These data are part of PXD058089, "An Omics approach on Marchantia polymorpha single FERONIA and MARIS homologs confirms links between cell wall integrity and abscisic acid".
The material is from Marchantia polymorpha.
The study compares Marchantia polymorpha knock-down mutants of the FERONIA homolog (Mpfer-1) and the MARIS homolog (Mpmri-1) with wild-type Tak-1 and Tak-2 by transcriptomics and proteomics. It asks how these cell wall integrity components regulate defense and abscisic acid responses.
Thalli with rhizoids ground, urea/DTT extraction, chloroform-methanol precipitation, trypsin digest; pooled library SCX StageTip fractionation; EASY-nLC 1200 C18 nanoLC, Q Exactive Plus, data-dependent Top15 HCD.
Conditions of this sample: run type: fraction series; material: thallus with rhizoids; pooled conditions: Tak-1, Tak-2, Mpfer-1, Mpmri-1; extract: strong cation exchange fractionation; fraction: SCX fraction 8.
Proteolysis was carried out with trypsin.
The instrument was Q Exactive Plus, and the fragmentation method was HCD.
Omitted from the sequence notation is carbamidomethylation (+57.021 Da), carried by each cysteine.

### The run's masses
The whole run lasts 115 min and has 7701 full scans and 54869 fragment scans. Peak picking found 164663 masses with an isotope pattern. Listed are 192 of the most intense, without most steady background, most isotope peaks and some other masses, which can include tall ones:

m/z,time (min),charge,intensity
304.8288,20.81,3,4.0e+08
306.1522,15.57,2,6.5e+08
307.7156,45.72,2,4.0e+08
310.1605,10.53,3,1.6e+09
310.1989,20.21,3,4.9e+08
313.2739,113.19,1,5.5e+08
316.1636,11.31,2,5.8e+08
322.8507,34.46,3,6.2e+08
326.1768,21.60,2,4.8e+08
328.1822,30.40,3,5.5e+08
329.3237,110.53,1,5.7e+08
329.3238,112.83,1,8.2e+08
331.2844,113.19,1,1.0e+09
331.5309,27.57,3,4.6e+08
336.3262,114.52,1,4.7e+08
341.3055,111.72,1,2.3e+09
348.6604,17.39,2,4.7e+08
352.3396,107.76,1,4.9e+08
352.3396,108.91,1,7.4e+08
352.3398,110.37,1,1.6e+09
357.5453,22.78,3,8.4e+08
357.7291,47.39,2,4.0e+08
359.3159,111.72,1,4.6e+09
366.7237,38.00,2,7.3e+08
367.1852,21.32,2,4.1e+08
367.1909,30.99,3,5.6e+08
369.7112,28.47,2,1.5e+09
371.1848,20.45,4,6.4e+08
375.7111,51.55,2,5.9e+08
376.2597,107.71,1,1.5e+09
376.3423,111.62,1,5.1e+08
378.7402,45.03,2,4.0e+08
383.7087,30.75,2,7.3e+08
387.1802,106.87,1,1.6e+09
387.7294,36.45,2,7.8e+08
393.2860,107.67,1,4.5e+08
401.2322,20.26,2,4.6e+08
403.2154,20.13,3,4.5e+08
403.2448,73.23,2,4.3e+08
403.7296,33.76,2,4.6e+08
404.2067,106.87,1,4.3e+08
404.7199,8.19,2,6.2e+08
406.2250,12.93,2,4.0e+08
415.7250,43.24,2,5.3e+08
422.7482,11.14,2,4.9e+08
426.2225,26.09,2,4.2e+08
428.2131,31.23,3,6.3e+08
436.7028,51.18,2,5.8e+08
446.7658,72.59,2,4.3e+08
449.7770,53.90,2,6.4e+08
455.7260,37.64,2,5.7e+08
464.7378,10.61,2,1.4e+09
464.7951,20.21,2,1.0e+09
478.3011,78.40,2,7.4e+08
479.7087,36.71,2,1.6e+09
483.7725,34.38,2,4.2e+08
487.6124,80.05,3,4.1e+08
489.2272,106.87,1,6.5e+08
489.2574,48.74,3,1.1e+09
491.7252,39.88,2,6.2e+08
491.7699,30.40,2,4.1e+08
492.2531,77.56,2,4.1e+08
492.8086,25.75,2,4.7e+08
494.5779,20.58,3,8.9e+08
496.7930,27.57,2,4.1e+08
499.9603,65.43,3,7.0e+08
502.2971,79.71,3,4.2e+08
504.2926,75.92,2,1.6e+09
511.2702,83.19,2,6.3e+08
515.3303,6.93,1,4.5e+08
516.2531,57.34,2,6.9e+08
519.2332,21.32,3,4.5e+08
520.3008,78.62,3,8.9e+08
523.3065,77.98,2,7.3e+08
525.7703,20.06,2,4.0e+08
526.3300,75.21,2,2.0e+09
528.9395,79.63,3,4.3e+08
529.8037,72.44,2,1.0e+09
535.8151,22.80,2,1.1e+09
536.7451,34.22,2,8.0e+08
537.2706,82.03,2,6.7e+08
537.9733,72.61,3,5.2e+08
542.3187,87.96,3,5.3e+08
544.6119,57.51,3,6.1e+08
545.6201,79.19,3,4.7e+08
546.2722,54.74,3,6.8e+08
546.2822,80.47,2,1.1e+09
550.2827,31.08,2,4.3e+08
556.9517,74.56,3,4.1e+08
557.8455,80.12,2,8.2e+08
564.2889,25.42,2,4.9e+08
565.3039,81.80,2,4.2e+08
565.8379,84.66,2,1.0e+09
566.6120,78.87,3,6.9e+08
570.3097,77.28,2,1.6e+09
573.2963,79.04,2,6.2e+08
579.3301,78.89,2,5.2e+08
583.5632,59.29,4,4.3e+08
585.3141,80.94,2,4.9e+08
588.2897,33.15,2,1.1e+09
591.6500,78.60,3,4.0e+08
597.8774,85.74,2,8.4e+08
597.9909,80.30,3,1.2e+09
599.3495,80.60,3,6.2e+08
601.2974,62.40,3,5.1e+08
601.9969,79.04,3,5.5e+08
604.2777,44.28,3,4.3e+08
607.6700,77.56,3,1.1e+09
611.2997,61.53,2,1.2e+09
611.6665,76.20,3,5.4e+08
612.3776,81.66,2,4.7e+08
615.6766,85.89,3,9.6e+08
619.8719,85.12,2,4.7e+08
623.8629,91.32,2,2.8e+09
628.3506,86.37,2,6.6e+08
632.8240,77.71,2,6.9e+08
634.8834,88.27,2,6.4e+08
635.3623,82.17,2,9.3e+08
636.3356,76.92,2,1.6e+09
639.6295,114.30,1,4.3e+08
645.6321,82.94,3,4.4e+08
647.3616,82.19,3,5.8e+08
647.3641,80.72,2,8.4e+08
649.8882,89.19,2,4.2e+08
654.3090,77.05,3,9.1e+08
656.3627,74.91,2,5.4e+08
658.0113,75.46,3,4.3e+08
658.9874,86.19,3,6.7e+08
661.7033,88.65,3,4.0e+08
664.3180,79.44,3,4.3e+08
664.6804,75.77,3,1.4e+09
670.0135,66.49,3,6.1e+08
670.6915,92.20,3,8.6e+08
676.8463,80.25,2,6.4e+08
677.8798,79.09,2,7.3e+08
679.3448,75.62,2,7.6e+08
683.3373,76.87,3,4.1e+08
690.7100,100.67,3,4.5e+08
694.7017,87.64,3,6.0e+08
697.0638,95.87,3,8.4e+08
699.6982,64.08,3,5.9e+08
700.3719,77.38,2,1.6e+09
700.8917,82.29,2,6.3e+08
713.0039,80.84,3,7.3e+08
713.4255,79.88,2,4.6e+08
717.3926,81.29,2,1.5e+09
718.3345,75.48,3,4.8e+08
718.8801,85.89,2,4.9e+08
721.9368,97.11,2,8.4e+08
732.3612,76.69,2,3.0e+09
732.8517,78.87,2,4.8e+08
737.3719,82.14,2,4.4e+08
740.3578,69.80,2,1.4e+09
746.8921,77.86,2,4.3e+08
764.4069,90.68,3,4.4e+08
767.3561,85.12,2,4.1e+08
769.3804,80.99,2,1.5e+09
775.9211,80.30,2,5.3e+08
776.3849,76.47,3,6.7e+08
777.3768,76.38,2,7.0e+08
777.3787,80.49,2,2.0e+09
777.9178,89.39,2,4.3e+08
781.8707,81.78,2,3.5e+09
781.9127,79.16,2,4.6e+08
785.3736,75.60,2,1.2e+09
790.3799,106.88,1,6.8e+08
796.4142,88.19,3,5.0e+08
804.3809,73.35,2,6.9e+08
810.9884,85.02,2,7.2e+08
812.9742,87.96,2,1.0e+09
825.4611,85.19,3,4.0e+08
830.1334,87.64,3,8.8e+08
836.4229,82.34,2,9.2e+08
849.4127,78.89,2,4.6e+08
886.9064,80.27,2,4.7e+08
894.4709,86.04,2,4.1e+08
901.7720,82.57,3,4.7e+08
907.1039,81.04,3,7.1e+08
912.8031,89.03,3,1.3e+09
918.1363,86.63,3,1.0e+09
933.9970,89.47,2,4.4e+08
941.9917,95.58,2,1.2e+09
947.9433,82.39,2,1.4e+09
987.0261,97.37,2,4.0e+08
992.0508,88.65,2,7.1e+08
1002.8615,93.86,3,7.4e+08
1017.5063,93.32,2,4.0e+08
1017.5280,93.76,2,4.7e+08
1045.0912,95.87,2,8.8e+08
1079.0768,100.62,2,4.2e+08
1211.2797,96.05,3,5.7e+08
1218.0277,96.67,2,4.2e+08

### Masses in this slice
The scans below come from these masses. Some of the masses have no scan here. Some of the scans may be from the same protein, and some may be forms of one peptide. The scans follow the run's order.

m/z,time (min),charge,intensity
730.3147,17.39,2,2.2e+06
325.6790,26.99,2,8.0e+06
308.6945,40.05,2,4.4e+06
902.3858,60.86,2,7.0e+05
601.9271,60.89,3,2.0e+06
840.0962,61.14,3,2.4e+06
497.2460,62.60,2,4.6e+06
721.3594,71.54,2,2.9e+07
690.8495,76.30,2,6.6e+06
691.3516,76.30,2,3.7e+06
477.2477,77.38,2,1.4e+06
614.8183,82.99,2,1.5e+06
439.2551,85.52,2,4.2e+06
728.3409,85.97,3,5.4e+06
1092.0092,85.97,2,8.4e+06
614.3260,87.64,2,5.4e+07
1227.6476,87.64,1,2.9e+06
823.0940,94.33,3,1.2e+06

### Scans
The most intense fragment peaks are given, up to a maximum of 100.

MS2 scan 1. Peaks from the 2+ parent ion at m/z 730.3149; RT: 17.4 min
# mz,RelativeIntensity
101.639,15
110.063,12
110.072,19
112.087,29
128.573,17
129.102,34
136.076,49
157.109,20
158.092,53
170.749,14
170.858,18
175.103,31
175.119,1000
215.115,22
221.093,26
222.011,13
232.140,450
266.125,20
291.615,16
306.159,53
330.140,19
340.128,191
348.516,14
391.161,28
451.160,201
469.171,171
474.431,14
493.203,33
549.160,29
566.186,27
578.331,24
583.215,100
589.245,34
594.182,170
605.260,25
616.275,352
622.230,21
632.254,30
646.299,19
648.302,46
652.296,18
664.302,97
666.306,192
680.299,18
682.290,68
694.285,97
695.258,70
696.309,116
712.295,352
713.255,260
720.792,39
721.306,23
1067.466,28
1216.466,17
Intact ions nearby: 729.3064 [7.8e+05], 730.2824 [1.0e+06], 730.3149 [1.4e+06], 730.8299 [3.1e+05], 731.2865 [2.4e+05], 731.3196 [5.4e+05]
Peak assignments: none made
Suggested sequence: no peptide assigned

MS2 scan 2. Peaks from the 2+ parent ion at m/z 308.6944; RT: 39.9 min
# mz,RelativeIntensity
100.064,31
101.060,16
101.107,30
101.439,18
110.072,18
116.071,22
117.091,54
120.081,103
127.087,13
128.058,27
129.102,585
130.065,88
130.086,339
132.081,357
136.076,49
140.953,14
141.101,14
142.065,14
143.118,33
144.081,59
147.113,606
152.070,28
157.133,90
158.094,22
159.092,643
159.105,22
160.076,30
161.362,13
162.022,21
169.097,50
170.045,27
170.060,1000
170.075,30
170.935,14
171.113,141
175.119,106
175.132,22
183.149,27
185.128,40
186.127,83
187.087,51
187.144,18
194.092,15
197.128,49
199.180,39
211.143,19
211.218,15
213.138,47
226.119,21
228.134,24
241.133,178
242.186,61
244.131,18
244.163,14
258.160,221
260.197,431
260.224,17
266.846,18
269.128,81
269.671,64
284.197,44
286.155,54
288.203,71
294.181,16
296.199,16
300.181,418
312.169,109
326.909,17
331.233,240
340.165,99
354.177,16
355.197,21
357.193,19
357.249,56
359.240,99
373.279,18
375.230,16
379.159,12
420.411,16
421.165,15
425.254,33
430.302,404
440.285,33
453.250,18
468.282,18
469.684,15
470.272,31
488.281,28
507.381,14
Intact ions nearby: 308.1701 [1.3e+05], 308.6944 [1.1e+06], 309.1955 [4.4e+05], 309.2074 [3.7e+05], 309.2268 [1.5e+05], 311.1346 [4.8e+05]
Peak assignments: none made
Suggested sequence: no confident match

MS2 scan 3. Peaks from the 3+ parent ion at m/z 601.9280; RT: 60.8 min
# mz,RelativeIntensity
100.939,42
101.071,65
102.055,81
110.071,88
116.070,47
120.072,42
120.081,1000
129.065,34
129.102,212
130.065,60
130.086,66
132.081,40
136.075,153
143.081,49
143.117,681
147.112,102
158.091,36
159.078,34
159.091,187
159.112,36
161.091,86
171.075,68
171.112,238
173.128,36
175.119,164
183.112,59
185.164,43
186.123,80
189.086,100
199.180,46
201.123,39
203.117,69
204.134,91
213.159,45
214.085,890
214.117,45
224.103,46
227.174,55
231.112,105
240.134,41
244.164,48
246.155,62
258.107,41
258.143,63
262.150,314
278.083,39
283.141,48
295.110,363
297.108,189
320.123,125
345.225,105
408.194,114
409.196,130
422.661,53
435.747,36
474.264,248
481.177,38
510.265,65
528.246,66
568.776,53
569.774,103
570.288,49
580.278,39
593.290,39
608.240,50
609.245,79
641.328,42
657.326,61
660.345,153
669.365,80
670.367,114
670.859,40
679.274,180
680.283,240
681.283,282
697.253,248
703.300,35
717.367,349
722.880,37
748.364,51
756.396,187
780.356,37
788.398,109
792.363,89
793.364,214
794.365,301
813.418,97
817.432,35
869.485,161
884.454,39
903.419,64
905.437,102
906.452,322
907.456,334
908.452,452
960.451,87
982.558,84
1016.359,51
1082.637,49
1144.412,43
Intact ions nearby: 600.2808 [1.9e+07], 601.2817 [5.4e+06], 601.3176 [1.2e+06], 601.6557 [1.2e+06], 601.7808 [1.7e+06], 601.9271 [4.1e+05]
Peak assignments:
y1 175.12
y2 246.16
y3 345.23
y4 474.26
y5 660.35
y6 717.37
y7 788.40
y8 903.42
y9 960.45
b5 481.18
b7 697.25
b8^2+ 422.66
b10 1016.36
b12 1144.41
y1-NH3 158.09
internal FGD 320.12
immonium E 102.06
immonium H 110.07
immonium F 120.08
immonium W 159.09
Suggested sequence: NGHGDSEFGDAGWEVAR, probability 0.99

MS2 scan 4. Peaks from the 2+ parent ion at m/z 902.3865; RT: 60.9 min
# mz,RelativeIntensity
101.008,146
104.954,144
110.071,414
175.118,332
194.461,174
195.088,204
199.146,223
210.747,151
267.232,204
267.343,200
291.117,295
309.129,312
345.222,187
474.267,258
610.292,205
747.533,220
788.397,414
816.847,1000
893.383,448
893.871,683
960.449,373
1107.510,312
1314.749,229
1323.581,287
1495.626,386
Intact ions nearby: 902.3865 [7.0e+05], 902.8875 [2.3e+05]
Same neutral mass as scan 3, at another charge and at about the same time. The peaks in common include that scan's y1, y3, y4, y7 and y9.
Peak assignments:
y1 175.12
y3 345.22
y4 474.27
y7 788.40
y9 960.45
y10 1107.51
y12 1323.58
y14 1495.63
y15^2+ 816.85
b3 309.13
b3-H2O 291.12
p-H2O^2+ 893.38
p-NH3^2+ 893.87
internal GH 195.09
immonium H 110.07
Suggested sequence: NGHGDSEFGDAGWEVAR, probability 0.99

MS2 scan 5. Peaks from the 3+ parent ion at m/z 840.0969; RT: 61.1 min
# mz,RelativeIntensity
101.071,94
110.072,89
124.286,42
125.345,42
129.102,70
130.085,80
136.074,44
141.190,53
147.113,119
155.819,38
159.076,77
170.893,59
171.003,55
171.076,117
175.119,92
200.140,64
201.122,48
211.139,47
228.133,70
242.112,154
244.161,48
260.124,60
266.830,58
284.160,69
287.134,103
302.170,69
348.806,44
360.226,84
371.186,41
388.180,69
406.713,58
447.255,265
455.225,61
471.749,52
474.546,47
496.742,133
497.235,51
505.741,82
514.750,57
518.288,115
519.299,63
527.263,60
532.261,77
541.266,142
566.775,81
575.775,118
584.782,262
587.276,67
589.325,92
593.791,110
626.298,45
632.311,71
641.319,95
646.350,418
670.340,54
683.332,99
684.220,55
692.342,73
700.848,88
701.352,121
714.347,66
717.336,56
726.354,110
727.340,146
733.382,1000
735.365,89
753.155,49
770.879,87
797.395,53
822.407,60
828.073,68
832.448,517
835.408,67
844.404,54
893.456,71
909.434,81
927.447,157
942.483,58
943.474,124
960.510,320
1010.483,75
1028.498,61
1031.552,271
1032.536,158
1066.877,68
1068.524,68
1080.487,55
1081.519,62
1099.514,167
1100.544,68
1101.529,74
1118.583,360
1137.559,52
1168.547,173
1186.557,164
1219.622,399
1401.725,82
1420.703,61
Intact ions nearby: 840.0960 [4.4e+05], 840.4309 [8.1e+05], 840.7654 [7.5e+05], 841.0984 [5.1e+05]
Peak assignments:
y1 147.11
y3 360.23
y4 447.26
y5 518.29
y6 589.33
y7 646.35
y8 733.38
y9 832.45
y10 960.51
y11 1031.55
y12 1118.58
y13 1219.62
b7 727.34
b9 927.45
b10 1028.50
b10^2+ 514.75
b12 1186.56
b12^2+ 593.79
b14^2+ 700.85
b18^2+ 893.46
y1-H2O 129.10
y1-NH3 130.09
y10-H2O 942.48
y10-NH3 943.47
y10-H2O^2+ 471.75
y15-H2O 1401.73
b8-H2O 822.41
b9-H2O 909.43
b9-H2O^2+ 455.23
b10-H2O 1010.48
b10-H2O^2+ 505.74
b11-H2O 1081.52
b11-H2O^2+ 541.27
b12-H2O 1168.55
b12-H2O^2+ 584.78
b13-H2O^2+ 641.32
b14-NH3^2+ 692.34
b15-H2O^2+ 735.37
b16-H2O^2+ 770.88
b17-NH3^2+ 835.41
internal AS 159.08
internal NL-CO 200.14
internal LS 201.12
internal NL 228.13
internal STA-H2O 242.11
internal STA 260.12
internal LST-H2O 284.16
internal SAQ 287.13
internal LST 302.17
internal TSAQ 388.18
immonium Q 101.07
immonium H 110.07
b14^2+ isotope 701.35
Suggested sequence: LTHSSSNLSTASLTSAQVSGAASNVK, probability 0.99

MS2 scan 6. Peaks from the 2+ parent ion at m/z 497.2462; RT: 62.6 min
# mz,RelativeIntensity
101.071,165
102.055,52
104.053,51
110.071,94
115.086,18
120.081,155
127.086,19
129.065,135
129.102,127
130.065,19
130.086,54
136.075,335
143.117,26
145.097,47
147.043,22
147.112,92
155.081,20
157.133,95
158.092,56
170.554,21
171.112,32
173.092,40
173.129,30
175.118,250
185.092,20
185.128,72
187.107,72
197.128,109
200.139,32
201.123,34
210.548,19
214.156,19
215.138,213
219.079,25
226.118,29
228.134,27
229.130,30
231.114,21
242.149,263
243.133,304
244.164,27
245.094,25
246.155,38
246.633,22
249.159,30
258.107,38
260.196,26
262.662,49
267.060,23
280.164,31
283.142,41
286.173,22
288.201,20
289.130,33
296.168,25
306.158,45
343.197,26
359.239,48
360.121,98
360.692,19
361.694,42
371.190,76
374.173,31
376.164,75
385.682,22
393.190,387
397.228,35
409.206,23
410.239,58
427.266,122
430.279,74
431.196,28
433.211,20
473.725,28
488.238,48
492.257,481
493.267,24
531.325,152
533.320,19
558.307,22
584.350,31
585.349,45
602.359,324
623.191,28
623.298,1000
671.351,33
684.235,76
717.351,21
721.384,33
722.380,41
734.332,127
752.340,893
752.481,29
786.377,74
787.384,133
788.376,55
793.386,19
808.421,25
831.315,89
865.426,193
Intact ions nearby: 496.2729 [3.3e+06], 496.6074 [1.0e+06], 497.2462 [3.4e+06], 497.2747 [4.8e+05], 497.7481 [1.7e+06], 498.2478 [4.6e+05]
Peak assignments:
y1 175.12
y2 306.16
y3 393.19
y4 492.26
y4^2+ 246.63
y5 623.30
y6 752.34
y7 865.43
y7^2+ 433.21
b2 129.07
b3 242.15
b4 371.19
y1-NH3 158.09
y2-NH3 289.13
y3-NH3 376.16
y6-H2O 734.33
a2 101.07
a3 214.16
a4 343.20
p-H2O^2+ 488.24
internal AL-CO 157.13
internal AL 185.13
internal VS 187.11
internal LE-CO 215.14
internal SM 219.08
internal MV 231.11
internal LE 243.13
internal LEM 374.17
immonium E 102.06
immonium M 104.05
Suggested sequence: GALEMVSMR, probability 0.99

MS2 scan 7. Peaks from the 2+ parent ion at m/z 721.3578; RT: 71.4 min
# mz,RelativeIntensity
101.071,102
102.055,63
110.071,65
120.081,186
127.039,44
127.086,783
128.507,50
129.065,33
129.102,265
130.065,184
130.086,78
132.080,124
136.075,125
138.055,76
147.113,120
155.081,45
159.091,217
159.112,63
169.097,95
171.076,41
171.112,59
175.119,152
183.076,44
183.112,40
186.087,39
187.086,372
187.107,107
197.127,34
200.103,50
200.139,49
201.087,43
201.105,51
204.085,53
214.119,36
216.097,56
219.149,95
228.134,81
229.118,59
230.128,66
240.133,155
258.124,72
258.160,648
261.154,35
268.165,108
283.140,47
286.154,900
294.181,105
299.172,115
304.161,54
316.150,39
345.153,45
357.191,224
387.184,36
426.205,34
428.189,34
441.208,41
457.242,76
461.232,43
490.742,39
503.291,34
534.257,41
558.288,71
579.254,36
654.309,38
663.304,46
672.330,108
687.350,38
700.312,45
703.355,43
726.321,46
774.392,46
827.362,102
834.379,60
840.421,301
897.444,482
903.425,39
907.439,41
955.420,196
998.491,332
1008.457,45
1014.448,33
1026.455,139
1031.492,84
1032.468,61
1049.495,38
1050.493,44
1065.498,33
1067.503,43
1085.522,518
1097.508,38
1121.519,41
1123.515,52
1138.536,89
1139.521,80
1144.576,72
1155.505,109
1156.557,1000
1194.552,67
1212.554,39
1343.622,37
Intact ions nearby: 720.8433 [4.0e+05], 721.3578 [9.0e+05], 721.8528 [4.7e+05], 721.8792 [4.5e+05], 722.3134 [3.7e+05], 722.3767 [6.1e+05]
Peak assignments:
y1 147.11
y2 294.18
y3 457.24
y4 558.29
y5 672.33
y7 840.42
y8 897.44
y9 998.49
y10 1085.52
y11 1156.56
b2 286.15
b3 357.19
y1-H2O 129.10
y1-NH3 130.09
y9-H2O^2+ 490.74
y10-H2O 1067.50
y10-H2O^2+ 534.26
y12-NH3^2+ 663.30
a2 258.16
internal GP-CO 127.09
internal GP 155.08
internal PA 169.10
internal AN 186.09
internal NT 216.10
internal WA-CO 230.13
internal WA 258.12
internal PAN 283.14
internal WAS 345.15
immonium F 120.08
immonium Y 136.08
immonium W 159.09
Suggested sequence: VWASTGPANTYFK, probability 0.99

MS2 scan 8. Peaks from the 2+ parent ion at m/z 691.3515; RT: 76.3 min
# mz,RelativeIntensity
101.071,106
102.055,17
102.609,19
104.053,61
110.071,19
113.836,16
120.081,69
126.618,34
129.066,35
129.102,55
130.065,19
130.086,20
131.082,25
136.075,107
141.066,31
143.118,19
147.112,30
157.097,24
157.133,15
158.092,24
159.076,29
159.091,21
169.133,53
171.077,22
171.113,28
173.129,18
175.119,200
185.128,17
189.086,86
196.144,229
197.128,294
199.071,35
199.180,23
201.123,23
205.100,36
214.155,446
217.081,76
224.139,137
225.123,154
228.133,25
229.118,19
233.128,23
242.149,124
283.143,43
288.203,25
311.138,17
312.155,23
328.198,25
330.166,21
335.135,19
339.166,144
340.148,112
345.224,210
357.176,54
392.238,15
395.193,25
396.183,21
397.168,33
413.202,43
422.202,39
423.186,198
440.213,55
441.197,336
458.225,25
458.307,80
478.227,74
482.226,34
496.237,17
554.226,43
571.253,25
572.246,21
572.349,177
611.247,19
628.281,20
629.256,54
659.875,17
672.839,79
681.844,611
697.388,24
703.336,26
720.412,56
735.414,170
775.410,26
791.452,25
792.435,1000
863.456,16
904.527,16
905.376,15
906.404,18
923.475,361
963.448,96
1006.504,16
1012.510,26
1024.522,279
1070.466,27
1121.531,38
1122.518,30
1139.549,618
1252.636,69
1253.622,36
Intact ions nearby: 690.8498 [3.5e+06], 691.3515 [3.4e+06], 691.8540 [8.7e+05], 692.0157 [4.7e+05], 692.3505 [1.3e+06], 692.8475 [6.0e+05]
Peak assignments:
y1 175.12
y2 288.20
y3 345.22
y4 458.31
y5 572.35
y6 735.41
y7 792.44
y8 923.48
y9 1024.52
y10 1139.55
y11 1252.64
b2 242.15
b3 357.18
b4 458.23
y1-NH3 158.09
y3-NH3 328.20
y7-NH3 775.41
y9-H2O 1006.50
y10-H2O 1121.53
y10-NH3 1122.52
b2-H2O 224.14
b2-NH3 225.12
b3-H2O 339.17
b3-NH3 340.15
b4-H2O 440.21
b4-NH3 441.20
b5-H2O 571.25
b6-H2O 628.28
b6-NH3 629.26
b8-H2O 905.38
a1 101.07
a2 214.16
p-H2O^2+ 681.84
internal IG-CO 143.12
internal IG 171.11
internal DT-CO 189.09
internal DT-H2O 199.07
internal LD-CO 201.12
internal DT 217.08
internal NI 228.13
internal LD 229.12
internal LDT-H2O 312.16
internal LDT 330.17
internal GYN 335.14
immonium M 104.05
immonium Y 136.08
Suggested sequence: QLDTMGYNIGIR picked at isotope +1, probability 0.99

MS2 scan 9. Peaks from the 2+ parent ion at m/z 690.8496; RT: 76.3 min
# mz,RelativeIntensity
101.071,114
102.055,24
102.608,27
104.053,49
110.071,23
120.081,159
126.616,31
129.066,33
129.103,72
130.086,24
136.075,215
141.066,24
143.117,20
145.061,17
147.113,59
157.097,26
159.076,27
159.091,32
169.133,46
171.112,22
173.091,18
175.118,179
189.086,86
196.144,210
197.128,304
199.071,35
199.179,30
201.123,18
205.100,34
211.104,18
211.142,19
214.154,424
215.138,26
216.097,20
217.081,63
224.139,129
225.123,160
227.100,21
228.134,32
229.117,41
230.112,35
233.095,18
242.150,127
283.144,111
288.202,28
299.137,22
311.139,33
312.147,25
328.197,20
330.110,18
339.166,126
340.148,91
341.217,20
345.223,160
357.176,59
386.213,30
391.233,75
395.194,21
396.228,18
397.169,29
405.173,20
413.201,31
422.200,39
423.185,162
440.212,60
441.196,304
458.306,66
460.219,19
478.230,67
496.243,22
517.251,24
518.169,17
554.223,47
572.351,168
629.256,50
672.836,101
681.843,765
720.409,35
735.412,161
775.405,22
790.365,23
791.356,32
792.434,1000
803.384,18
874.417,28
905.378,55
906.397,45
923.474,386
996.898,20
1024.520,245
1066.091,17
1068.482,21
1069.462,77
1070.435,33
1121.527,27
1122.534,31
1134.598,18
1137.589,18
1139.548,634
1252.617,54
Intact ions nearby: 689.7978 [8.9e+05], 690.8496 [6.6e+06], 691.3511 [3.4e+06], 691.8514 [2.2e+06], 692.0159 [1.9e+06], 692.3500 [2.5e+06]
Peak assignments:
y1 175.12
y2 288.20
y3 345.22
y4 458.31
y5 572.35
y6 735.41
y7 792.43
y8 923.47
y9 1024.52
y10 1139.55
b2 242.15
b3 357.18
y3-NH3 328.20
y7-NH3 775.41
y10-H2O 1121.53
b2-H2O 224.14
b2-NH3 225.12
b3-H2O 339.17
b3-NH3 340.15
b4-H2O 440.21
b4-NH3 441.20
b6-NH3 629.26
b8-H2O 905.38
a1 101.07
a2 214.15
p-H2O^2+ 681.84
internal IG-CO 143.12
internal IG 171.11
internal DT-CO 189.09
internal DT-H2O 199.07
internal LD-CO 201.12
internal TM-CO 205.10
internal DT 217.08
internal NI 228.13
internal LD 229.12
internal TM 233.10
immonium M 104.05
immonium Y 136.08
y10-H2O isotope 1122.53
Suggested sequence: QLDTMGYNIGIR, probability 0.99

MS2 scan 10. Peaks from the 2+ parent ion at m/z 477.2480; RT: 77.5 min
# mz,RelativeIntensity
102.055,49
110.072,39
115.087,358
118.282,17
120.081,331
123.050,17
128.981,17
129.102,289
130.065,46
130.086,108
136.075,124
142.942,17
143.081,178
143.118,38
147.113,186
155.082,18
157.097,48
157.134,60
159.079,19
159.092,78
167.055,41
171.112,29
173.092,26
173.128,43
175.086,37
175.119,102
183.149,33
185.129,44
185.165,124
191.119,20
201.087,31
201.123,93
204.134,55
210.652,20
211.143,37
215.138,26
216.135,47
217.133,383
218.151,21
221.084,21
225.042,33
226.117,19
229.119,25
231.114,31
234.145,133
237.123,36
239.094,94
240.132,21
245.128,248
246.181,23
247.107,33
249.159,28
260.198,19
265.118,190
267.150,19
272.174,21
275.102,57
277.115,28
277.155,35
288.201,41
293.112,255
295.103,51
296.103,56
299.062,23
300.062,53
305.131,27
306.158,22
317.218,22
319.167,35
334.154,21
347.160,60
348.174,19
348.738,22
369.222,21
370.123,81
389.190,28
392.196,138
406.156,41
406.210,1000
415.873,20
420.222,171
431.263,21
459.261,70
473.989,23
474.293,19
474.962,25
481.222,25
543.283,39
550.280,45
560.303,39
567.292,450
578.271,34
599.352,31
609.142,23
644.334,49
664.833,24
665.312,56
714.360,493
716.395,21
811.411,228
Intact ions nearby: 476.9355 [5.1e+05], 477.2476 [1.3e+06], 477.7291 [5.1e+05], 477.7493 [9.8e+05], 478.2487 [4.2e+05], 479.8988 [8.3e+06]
Peak assignments:
y1 147.11
y2 234.15
y3 420.22
y4 567.29
y5 714.36
y6 811.41
y6^2+ 406.21
b2 143.08
b3 240.13
y1-H2O 129.10
y1-NH3 130.09
y2-H2O 216.14
a2 115.09
internal PF-CO 217.13
internal PF 245.13
internal FW-CO 306.16
internal FW 334.15
internal PFF 392.20
internal FFW 481.22
internal PFFW 578.27
immonium F 120.08
immonium W 159.09
Suggested sequence: AAPFFWSK, probability 0.99

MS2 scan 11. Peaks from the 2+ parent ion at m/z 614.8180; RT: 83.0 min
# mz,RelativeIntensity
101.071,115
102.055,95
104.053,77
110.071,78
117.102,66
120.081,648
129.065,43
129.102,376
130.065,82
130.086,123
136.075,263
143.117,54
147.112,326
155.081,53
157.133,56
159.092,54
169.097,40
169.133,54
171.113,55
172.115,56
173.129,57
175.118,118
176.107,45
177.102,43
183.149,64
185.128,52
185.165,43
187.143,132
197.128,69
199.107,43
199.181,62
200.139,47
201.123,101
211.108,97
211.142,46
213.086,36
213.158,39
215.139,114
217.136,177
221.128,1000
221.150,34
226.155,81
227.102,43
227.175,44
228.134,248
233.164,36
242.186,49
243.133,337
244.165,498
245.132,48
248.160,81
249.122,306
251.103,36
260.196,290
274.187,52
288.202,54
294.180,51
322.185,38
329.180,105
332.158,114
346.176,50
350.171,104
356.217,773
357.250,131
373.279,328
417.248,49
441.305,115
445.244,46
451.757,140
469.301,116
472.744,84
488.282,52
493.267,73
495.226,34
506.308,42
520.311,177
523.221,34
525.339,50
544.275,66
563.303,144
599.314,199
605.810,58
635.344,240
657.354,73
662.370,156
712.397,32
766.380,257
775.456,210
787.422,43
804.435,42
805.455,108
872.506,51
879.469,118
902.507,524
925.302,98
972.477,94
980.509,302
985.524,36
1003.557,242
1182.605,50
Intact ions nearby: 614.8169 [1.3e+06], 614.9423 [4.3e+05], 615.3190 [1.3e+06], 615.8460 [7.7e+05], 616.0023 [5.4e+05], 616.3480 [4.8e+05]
Peak assignments:
y1 147.11
y2 244.17
y3 357.25
y4 520.31
y5 635.34
y6 766.38
y7 879.47
y8 980.51
b2 249.12
b3 350.17
y1-H2O 129.10
y1-NH3 130.09
y2-H2O 226.16
b3-H2O 332.16
b4-H2O 445.24
a2 221.13
p-H2O^2+ 605.81
internal TIM 346.18
internal IMN(+0.98)Y 523.22
immonium M 104.05
immonium F 120.08
immonium Y 136.08
Suggested sequence: TFTIMN(+0.98)YLPK, probability 0.99

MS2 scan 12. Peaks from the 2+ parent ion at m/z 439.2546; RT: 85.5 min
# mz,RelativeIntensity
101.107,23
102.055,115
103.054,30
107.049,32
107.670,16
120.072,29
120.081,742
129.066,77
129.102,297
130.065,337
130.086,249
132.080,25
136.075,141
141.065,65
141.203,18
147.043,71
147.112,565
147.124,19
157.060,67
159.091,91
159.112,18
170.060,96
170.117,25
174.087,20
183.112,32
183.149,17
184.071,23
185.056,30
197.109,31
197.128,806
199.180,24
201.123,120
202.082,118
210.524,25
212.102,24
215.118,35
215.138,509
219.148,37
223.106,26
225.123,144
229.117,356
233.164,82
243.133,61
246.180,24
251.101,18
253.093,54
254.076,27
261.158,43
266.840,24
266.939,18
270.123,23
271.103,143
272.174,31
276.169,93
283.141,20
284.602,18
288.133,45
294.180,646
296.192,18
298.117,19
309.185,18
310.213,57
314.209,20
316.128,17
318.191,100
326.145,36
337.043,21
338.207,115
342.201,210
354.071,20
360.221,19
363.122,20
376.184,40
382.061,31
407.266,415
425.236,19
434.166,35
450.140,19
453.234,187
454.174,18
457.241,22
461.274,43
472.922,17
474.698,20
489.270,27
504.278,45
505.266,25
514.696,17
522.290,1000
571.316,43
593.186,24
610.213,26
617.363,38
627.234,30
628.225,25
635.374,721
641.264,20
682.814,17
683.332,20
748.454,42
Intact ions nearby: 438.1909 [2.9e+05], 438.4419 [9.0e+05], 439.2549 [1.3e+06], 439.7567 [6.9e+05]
Peak assignments:
y1 147.11
y2 294.18
y3 407.27
y4 522.29
y5 635.37
y5^2+ 318.19
y6 748.45
b2 243.13
y1-H2O 129.10
y1-NH3 130.09
y2-H2O 276.17
y4-H2O 504.28
y4-NH3 505.27
y5-H2O 617.36
y5-H2O^2+ 309.19
b2-H2O 225.12
b3-H2O 338.21
b4-H2O 453.23
a1 102.06
a2 215.14
internal LD-CO 201.12
internal LD 229.12
internal LF-CO 233.16
internal LF 261.16
internal LLD 342.20
internal DLF 376.18
internal LDLF 489.27
immonium K 101.11
immonium F 120.08
Suggested sequence: ELLDLFK, probability 0.99

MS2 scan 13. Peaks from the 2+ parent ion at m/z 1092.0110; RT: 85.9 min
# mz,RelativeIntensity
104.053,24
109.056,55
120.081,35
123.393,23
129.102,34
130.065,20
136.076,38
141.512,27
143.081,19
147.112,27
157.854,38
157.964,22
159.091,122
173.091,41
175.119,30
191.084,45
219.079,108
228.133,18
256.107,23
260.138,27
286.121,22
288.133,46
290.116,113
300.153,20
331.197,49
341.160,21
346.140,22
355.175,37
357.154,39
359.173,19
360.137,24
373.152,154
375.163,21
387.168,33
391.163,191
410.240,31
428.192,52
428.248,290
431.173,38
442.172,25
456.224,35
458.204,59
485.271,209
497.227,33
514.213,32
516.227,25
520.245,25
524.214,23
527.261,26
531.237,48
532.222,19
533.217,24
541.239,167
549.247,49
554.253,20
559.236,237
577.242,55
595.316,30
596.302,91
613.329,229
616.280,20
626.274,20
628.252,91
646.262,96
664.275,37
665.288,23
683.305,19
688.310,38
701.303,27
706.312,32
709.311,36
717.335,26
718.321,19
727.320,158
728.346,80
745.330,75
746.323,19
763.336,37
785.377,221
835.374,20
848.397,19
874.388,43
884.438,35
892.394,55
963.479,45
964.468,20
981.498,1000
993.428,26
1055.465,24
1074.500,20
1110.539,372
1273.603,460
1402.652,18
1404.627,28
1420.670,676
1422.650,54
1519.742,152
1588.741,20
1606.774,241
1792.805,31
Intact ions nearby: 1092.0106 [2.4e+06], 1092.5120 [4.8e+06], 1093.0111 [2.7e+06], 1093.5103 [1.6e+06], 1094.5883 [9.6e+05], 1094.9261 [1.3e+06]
Peak assignments:
y1 147.11
y3 331.20
y4 428.25
y5 485.27
y6 613.33
y8 785.38
y9 884.44
y10 981.50
y11 1110.54
y12 1273.60
y13 1420.67
y14 1519.74
y15 1606.77
b2 219.08
b3 290.12
b4 391.16
b5 577.24
b6 664.28
b7 763.34
y1-H2O 129.10
y4-H2O 410.24
y6-H2O 595.32
y6-NH3 596.30
y10-H2O 963.48
y10-NH3 964.47
y13-H2O 1402.65
b4-H2O 373.15
b5-H2O 559.24
b6-H2O 646.26
b7-H2O 745.33
b8-H2O 892.39
b9-H2O 1055.47
a2 191.08
a5 549.25
internal AT 173.09
internal TW-CO 260.14
internal TW 288.13
internal ATW-H2O 341.16
internal TWS-H2O 357.15
internal ATW 359.17
internal TWS 375.16
internal PVGDQG 554.25
immonium M 104.05
immonium F 120.08
immonium Y 136.08
immonium W 159.09
Suggested sequence: SMATWSVFYEPVGDQGPPSK, probability 0.99

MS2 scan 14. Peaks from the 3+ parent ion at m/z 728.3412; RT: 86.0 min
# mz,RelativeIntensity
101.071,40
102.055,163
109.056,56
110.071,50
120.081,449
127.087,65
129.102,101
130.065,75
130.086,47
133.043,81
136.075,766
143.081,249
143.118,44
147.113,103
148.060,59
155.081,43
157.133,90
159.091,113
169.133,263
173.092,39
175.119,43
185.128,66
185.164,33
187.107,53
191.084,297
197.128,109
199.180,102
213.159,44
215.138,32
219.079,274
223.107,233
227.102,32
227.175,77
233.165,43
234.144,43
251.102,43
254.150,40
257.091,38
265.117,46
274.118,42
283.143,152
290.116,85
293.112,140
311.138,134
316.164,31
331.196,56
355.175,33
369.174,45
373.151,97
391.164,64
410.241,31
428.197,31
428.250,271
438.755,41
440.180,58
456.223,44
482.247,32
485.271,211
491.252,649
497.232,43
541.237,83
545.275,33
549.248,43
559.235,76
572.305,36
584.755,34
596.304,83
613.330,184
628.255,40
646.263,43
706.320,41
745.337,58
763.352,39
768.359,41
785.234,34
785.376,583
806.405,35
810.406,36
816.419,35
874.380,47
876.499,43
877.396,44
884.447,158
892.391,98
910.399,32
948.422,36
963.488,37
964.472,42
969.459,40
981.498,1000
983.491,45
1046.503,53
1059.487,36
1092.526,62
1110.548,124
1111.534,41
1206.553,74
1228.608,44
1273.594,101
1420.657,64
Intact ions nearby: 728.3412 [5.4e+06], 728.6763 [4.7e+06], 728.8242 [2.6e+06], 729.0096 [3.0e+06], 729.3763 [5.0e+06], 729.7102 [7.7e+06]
The same neutral mass as scan 13, in a different charge state and at about the same time. Shared peaks include scan 13's y4, y5, y6, y8, y9, y10, y11 and y12.
Peak assignments:
y1 147.11
y2 234.14
y3 331.20
y4 428.25
y5 485.27
y6 613.33
y8 785.38
y9 884.45
y10 981.50
y10^2+ 491.25
y11 1110.55
y12 1273.59
b2 219.08
b3 290.12
b4 391.16
y1-H2O 129.10
y1-NH3 130.09
y4-H2O 410.24
y6-NH3 596.30
y10-H2O 963.49
y10-NH3 964.47
y10-H2O^2+ 482.25
y11-H2O 1092.53
b4-H2O 373.15
b5-H2O 559.24
b6-H2O 646.26
b7-H2O 745.34
a2 191.08
internal GP-CO 127.09
internal GP 155.08
internal PV-CO 169.13
internal AT 173.09
internal SV 187.11
internal PV 197.13
internal EP 227.10
internal PVG 254.15
internal YE-CO 265.12
internal WS 274.12
internal FY-CO 283.14
internal YE 293.11
internal FY 311.14
internal PVGD 369.17
internal FYE 440.18
internal PVGDQ 497.23
immonium Q 101.07
immonium E 102.06
immonium F 120.08
immonium Y 136.08
immonium W 159.09
Suggested sequence: SMATWSVFYEPVGDQGPPSK, probability 0.99

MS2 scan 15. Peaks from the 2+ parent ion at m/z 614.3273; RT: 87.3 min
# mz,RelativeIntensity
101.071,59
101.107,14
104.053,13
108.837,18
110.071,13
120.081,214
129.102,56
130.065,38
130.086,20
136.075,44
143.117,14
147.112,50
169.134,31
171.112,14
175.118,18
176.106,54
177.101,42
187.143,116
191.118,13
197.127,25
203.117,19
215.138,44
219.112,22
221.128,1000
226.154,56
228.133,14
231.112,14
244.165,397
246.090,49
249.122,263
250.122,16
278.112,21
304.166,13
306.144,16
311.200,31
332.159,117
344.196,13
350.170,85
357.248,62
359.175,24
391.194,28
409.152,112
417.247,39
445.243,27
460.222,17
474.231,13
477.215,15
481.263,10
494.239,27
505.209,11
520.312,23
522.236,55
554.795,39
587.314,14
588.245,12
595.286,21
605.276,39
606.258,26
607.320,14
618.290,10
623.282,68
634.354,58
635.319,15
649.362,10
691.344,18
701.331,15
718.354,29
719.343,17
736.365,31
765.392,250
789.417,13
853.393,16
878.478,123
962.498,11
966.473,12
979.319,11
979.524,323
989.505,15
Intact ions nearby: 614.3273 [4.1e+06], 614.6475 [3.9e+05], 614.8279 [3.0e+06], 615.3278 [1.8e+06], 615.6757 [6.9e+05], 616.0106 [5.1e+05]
Against scan 11, the neutral mass is about 0.98 Da lighter. The peaks in common include scan 11's b2, b3, y1, y2, y3 and y4. Moved by the same mass: scan 11's y5 to 634.35, y6 to 765.39, y7 to 878.48, y8 to 979.52.
Peak assignments:
y1 147.11
y2 244.17
y3 357.25
y4 520.31
y5 634.35
y6 765.39
y7 878.48
y8 979.52
b2 249.12
b3 350.17
y1-H2O 129.10
y1-NH3 130.09
y2-H2O 226.15
y8-NH3 962.50
y8-H2O^2+ 481.26
y9-H2O^2+ 554.80
b2-H2O 231.11
b3-H2O 332.16
b4-H2O 445.24
b7-H2O 853.39
b8-H2O 966.47
a2 221.13
internal TI-CO 187.14
internal TI-H2O 197.13
internal TI 215.14
internal MN 246.09
internal NY 278.11
internal IMN 359.18
internal NYL 391.19
internal MNY 409.15
internal TIMN 460.22
internal IMNY 522.24
immonium K 101.11
immonium M 104.05
immonium F 120.08
immonium Y 136.08
Suggested sequence: TFTIMNYLPK, probability 0.99

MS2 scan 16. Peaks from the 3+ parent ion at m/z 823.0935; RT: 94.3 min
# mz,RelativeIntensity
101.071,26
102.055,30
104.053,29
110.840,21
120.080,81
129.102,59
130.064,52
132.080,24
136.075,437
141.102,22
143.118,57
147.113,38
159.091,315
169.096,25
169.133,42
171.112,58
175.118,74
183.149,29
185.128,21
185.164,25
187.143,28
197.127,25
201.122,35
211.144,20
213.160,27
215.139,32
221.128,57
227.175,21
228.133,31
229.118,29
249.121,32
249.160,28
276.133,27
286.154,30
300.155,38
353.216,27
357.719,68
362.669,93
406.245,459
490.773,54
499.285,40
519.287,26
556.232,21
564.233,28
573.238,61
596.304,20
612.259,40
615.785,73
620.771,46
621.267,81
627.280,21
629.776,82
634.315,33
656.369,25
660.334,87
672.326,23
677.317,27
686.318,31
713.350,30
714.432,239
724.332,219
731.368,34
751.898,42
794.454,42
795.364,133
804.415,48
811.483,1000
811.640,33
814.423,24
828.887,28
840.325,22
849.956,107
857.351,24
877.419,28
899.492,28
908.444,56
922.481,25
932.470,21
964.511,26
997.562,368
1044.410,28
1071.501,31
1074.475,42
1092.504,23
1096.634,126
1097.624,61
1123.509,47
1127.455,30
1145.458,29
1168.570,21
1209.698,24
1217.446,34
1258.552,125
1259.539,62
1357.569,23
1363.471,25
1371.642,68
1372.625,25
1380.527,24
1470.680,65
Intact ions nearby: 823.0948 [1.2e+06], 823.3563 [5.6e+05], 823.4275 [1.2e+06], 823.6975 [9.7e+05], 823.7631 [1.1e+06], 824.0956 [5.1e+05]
Peak assignments:
y1 175.12
y6 714.43
y6^2+ 357.72
y7 811.48
y7^2+ 406.25
y8 997.56
y8^2+ 499.29
y9 1096.63
b2 171.11
b3 228.13
b10 1044.41
b11 1145.46
b11^2+ 573.24
b12 1258.55
b12^2+ 629.78
b13 1371.64
b13^2+ 686.32
b15^2+ 828.89
b16^2+ 877.42
y7-NH3 794.45
y8-NH3^2+ 490.77
b11-H2O 1127.46
b11-H2O^2+ 564.23
b12-H2O^2+ 620.77
b12-NH3^2+ 621.27
b13-H2O^2+ 677.32
a2 143.12
internal IV-CO 185.16
internal TL-CO 187.14
internal TL-H2O 197.13
internal IV 213.16
internal TL 215.14
internal LI 227.18
internal VW 286.15
immonium M 104.05
immonium W 159.09
Suggested sequence: GLGDDNDNKDTLIVWPPMVVIR, probability 0.90

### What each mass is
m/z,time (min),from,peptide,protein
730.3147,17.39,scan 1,unknown,-
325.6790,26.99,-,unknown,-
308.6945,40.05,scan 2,unknown,-
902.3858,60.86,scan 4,NGHGDSEFGDAGWEVAR,XS domain-containing protein (A0A176VZC0)
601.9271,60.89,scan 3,NGHGDSEFGDAGWEVAR,XS domain-containing protein (A0A176VZC0)
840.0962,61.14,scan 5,LTHSSSNLSTASLTSAQVSGAASNVK,XS domain-containing protein (A0A176VZC0)
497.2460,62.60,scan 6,GALEMVSMR,Trafficking protein particle complex subunit (A0A176VXS5)
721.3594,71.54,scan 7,VWASTGPANTYFK,a variant or close relative of Uncharacterized protein (A0AAF6B0F1)
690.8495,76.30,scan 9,QLDTMGYNIGIR,Trafficking protein particle complex subunit (A0A176VXS5)
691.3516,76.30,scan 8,QLDTMGYNIGIR picked at isotope +1,Trafficking protein particle complex subunit (A0A176VXS5)
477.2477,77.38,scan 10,AAPFFWSK,Bet v I/Major latex protein domain-containing protein (A0A176VEK5)
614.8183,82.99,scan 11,TFTIMN(+0.98)YLPK,Uncharacterized protein (A0AAF6B0F1)
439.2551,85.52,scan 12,ELLDLFK,XS domain-containing protein (A0A176VZC0)
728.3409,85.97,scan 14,SMATWSVFYEPVGDQGPPSK,Bet v I/Major latex protein domain-containing protein (A0A176VEK5)
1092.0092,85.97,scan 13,SMATWSVFYEPVGDQGPPSK,Bet v I/Major latex protein domain-containing protein (A0A176VEK5)
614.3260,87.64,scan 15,TFTIMNYLPK,Uncharacterized protein (A0AAF6B0F1)
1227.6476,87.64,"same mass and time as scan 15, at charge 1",TFTIMNYLPK,Uncharacterized protein (A0AAF6B0F1)
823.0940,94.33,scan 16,GLGDDNDNKDTLIVWPPMVVIR,XS domain-containing protein (A0A176VZC0)

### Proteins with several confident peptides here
- Scans 3, 4, 5, 12 and 16: 4 peptides of XS domain-containing protein (AXG93_4368s1930, A0A176VZC0). These scans cover residues 254-270, 447-472, 657-678 and 697-703 of its 1013 residues.
- Scans 6, 8 and 9: 2 peptides of Trafficking protein particle complex subunit (AXG93_2016s1000, A0A176VXS5). These scans cover residues 47-58 and 141-149 of its 185 residues.
- Scans 7, 11 and 15: 2 peptides of Uncharacterized protein (Mp_3g13460, A0AAF6B0F1) or of its close relatives.
- Scans 10, 13 and 14: 2 peptides of Bet v I/Major latex protein domain-containing protein (AXG93_698s1070, A0A176VEK5). These scans cover residues 32-39 and 112-131 of its 163 residues.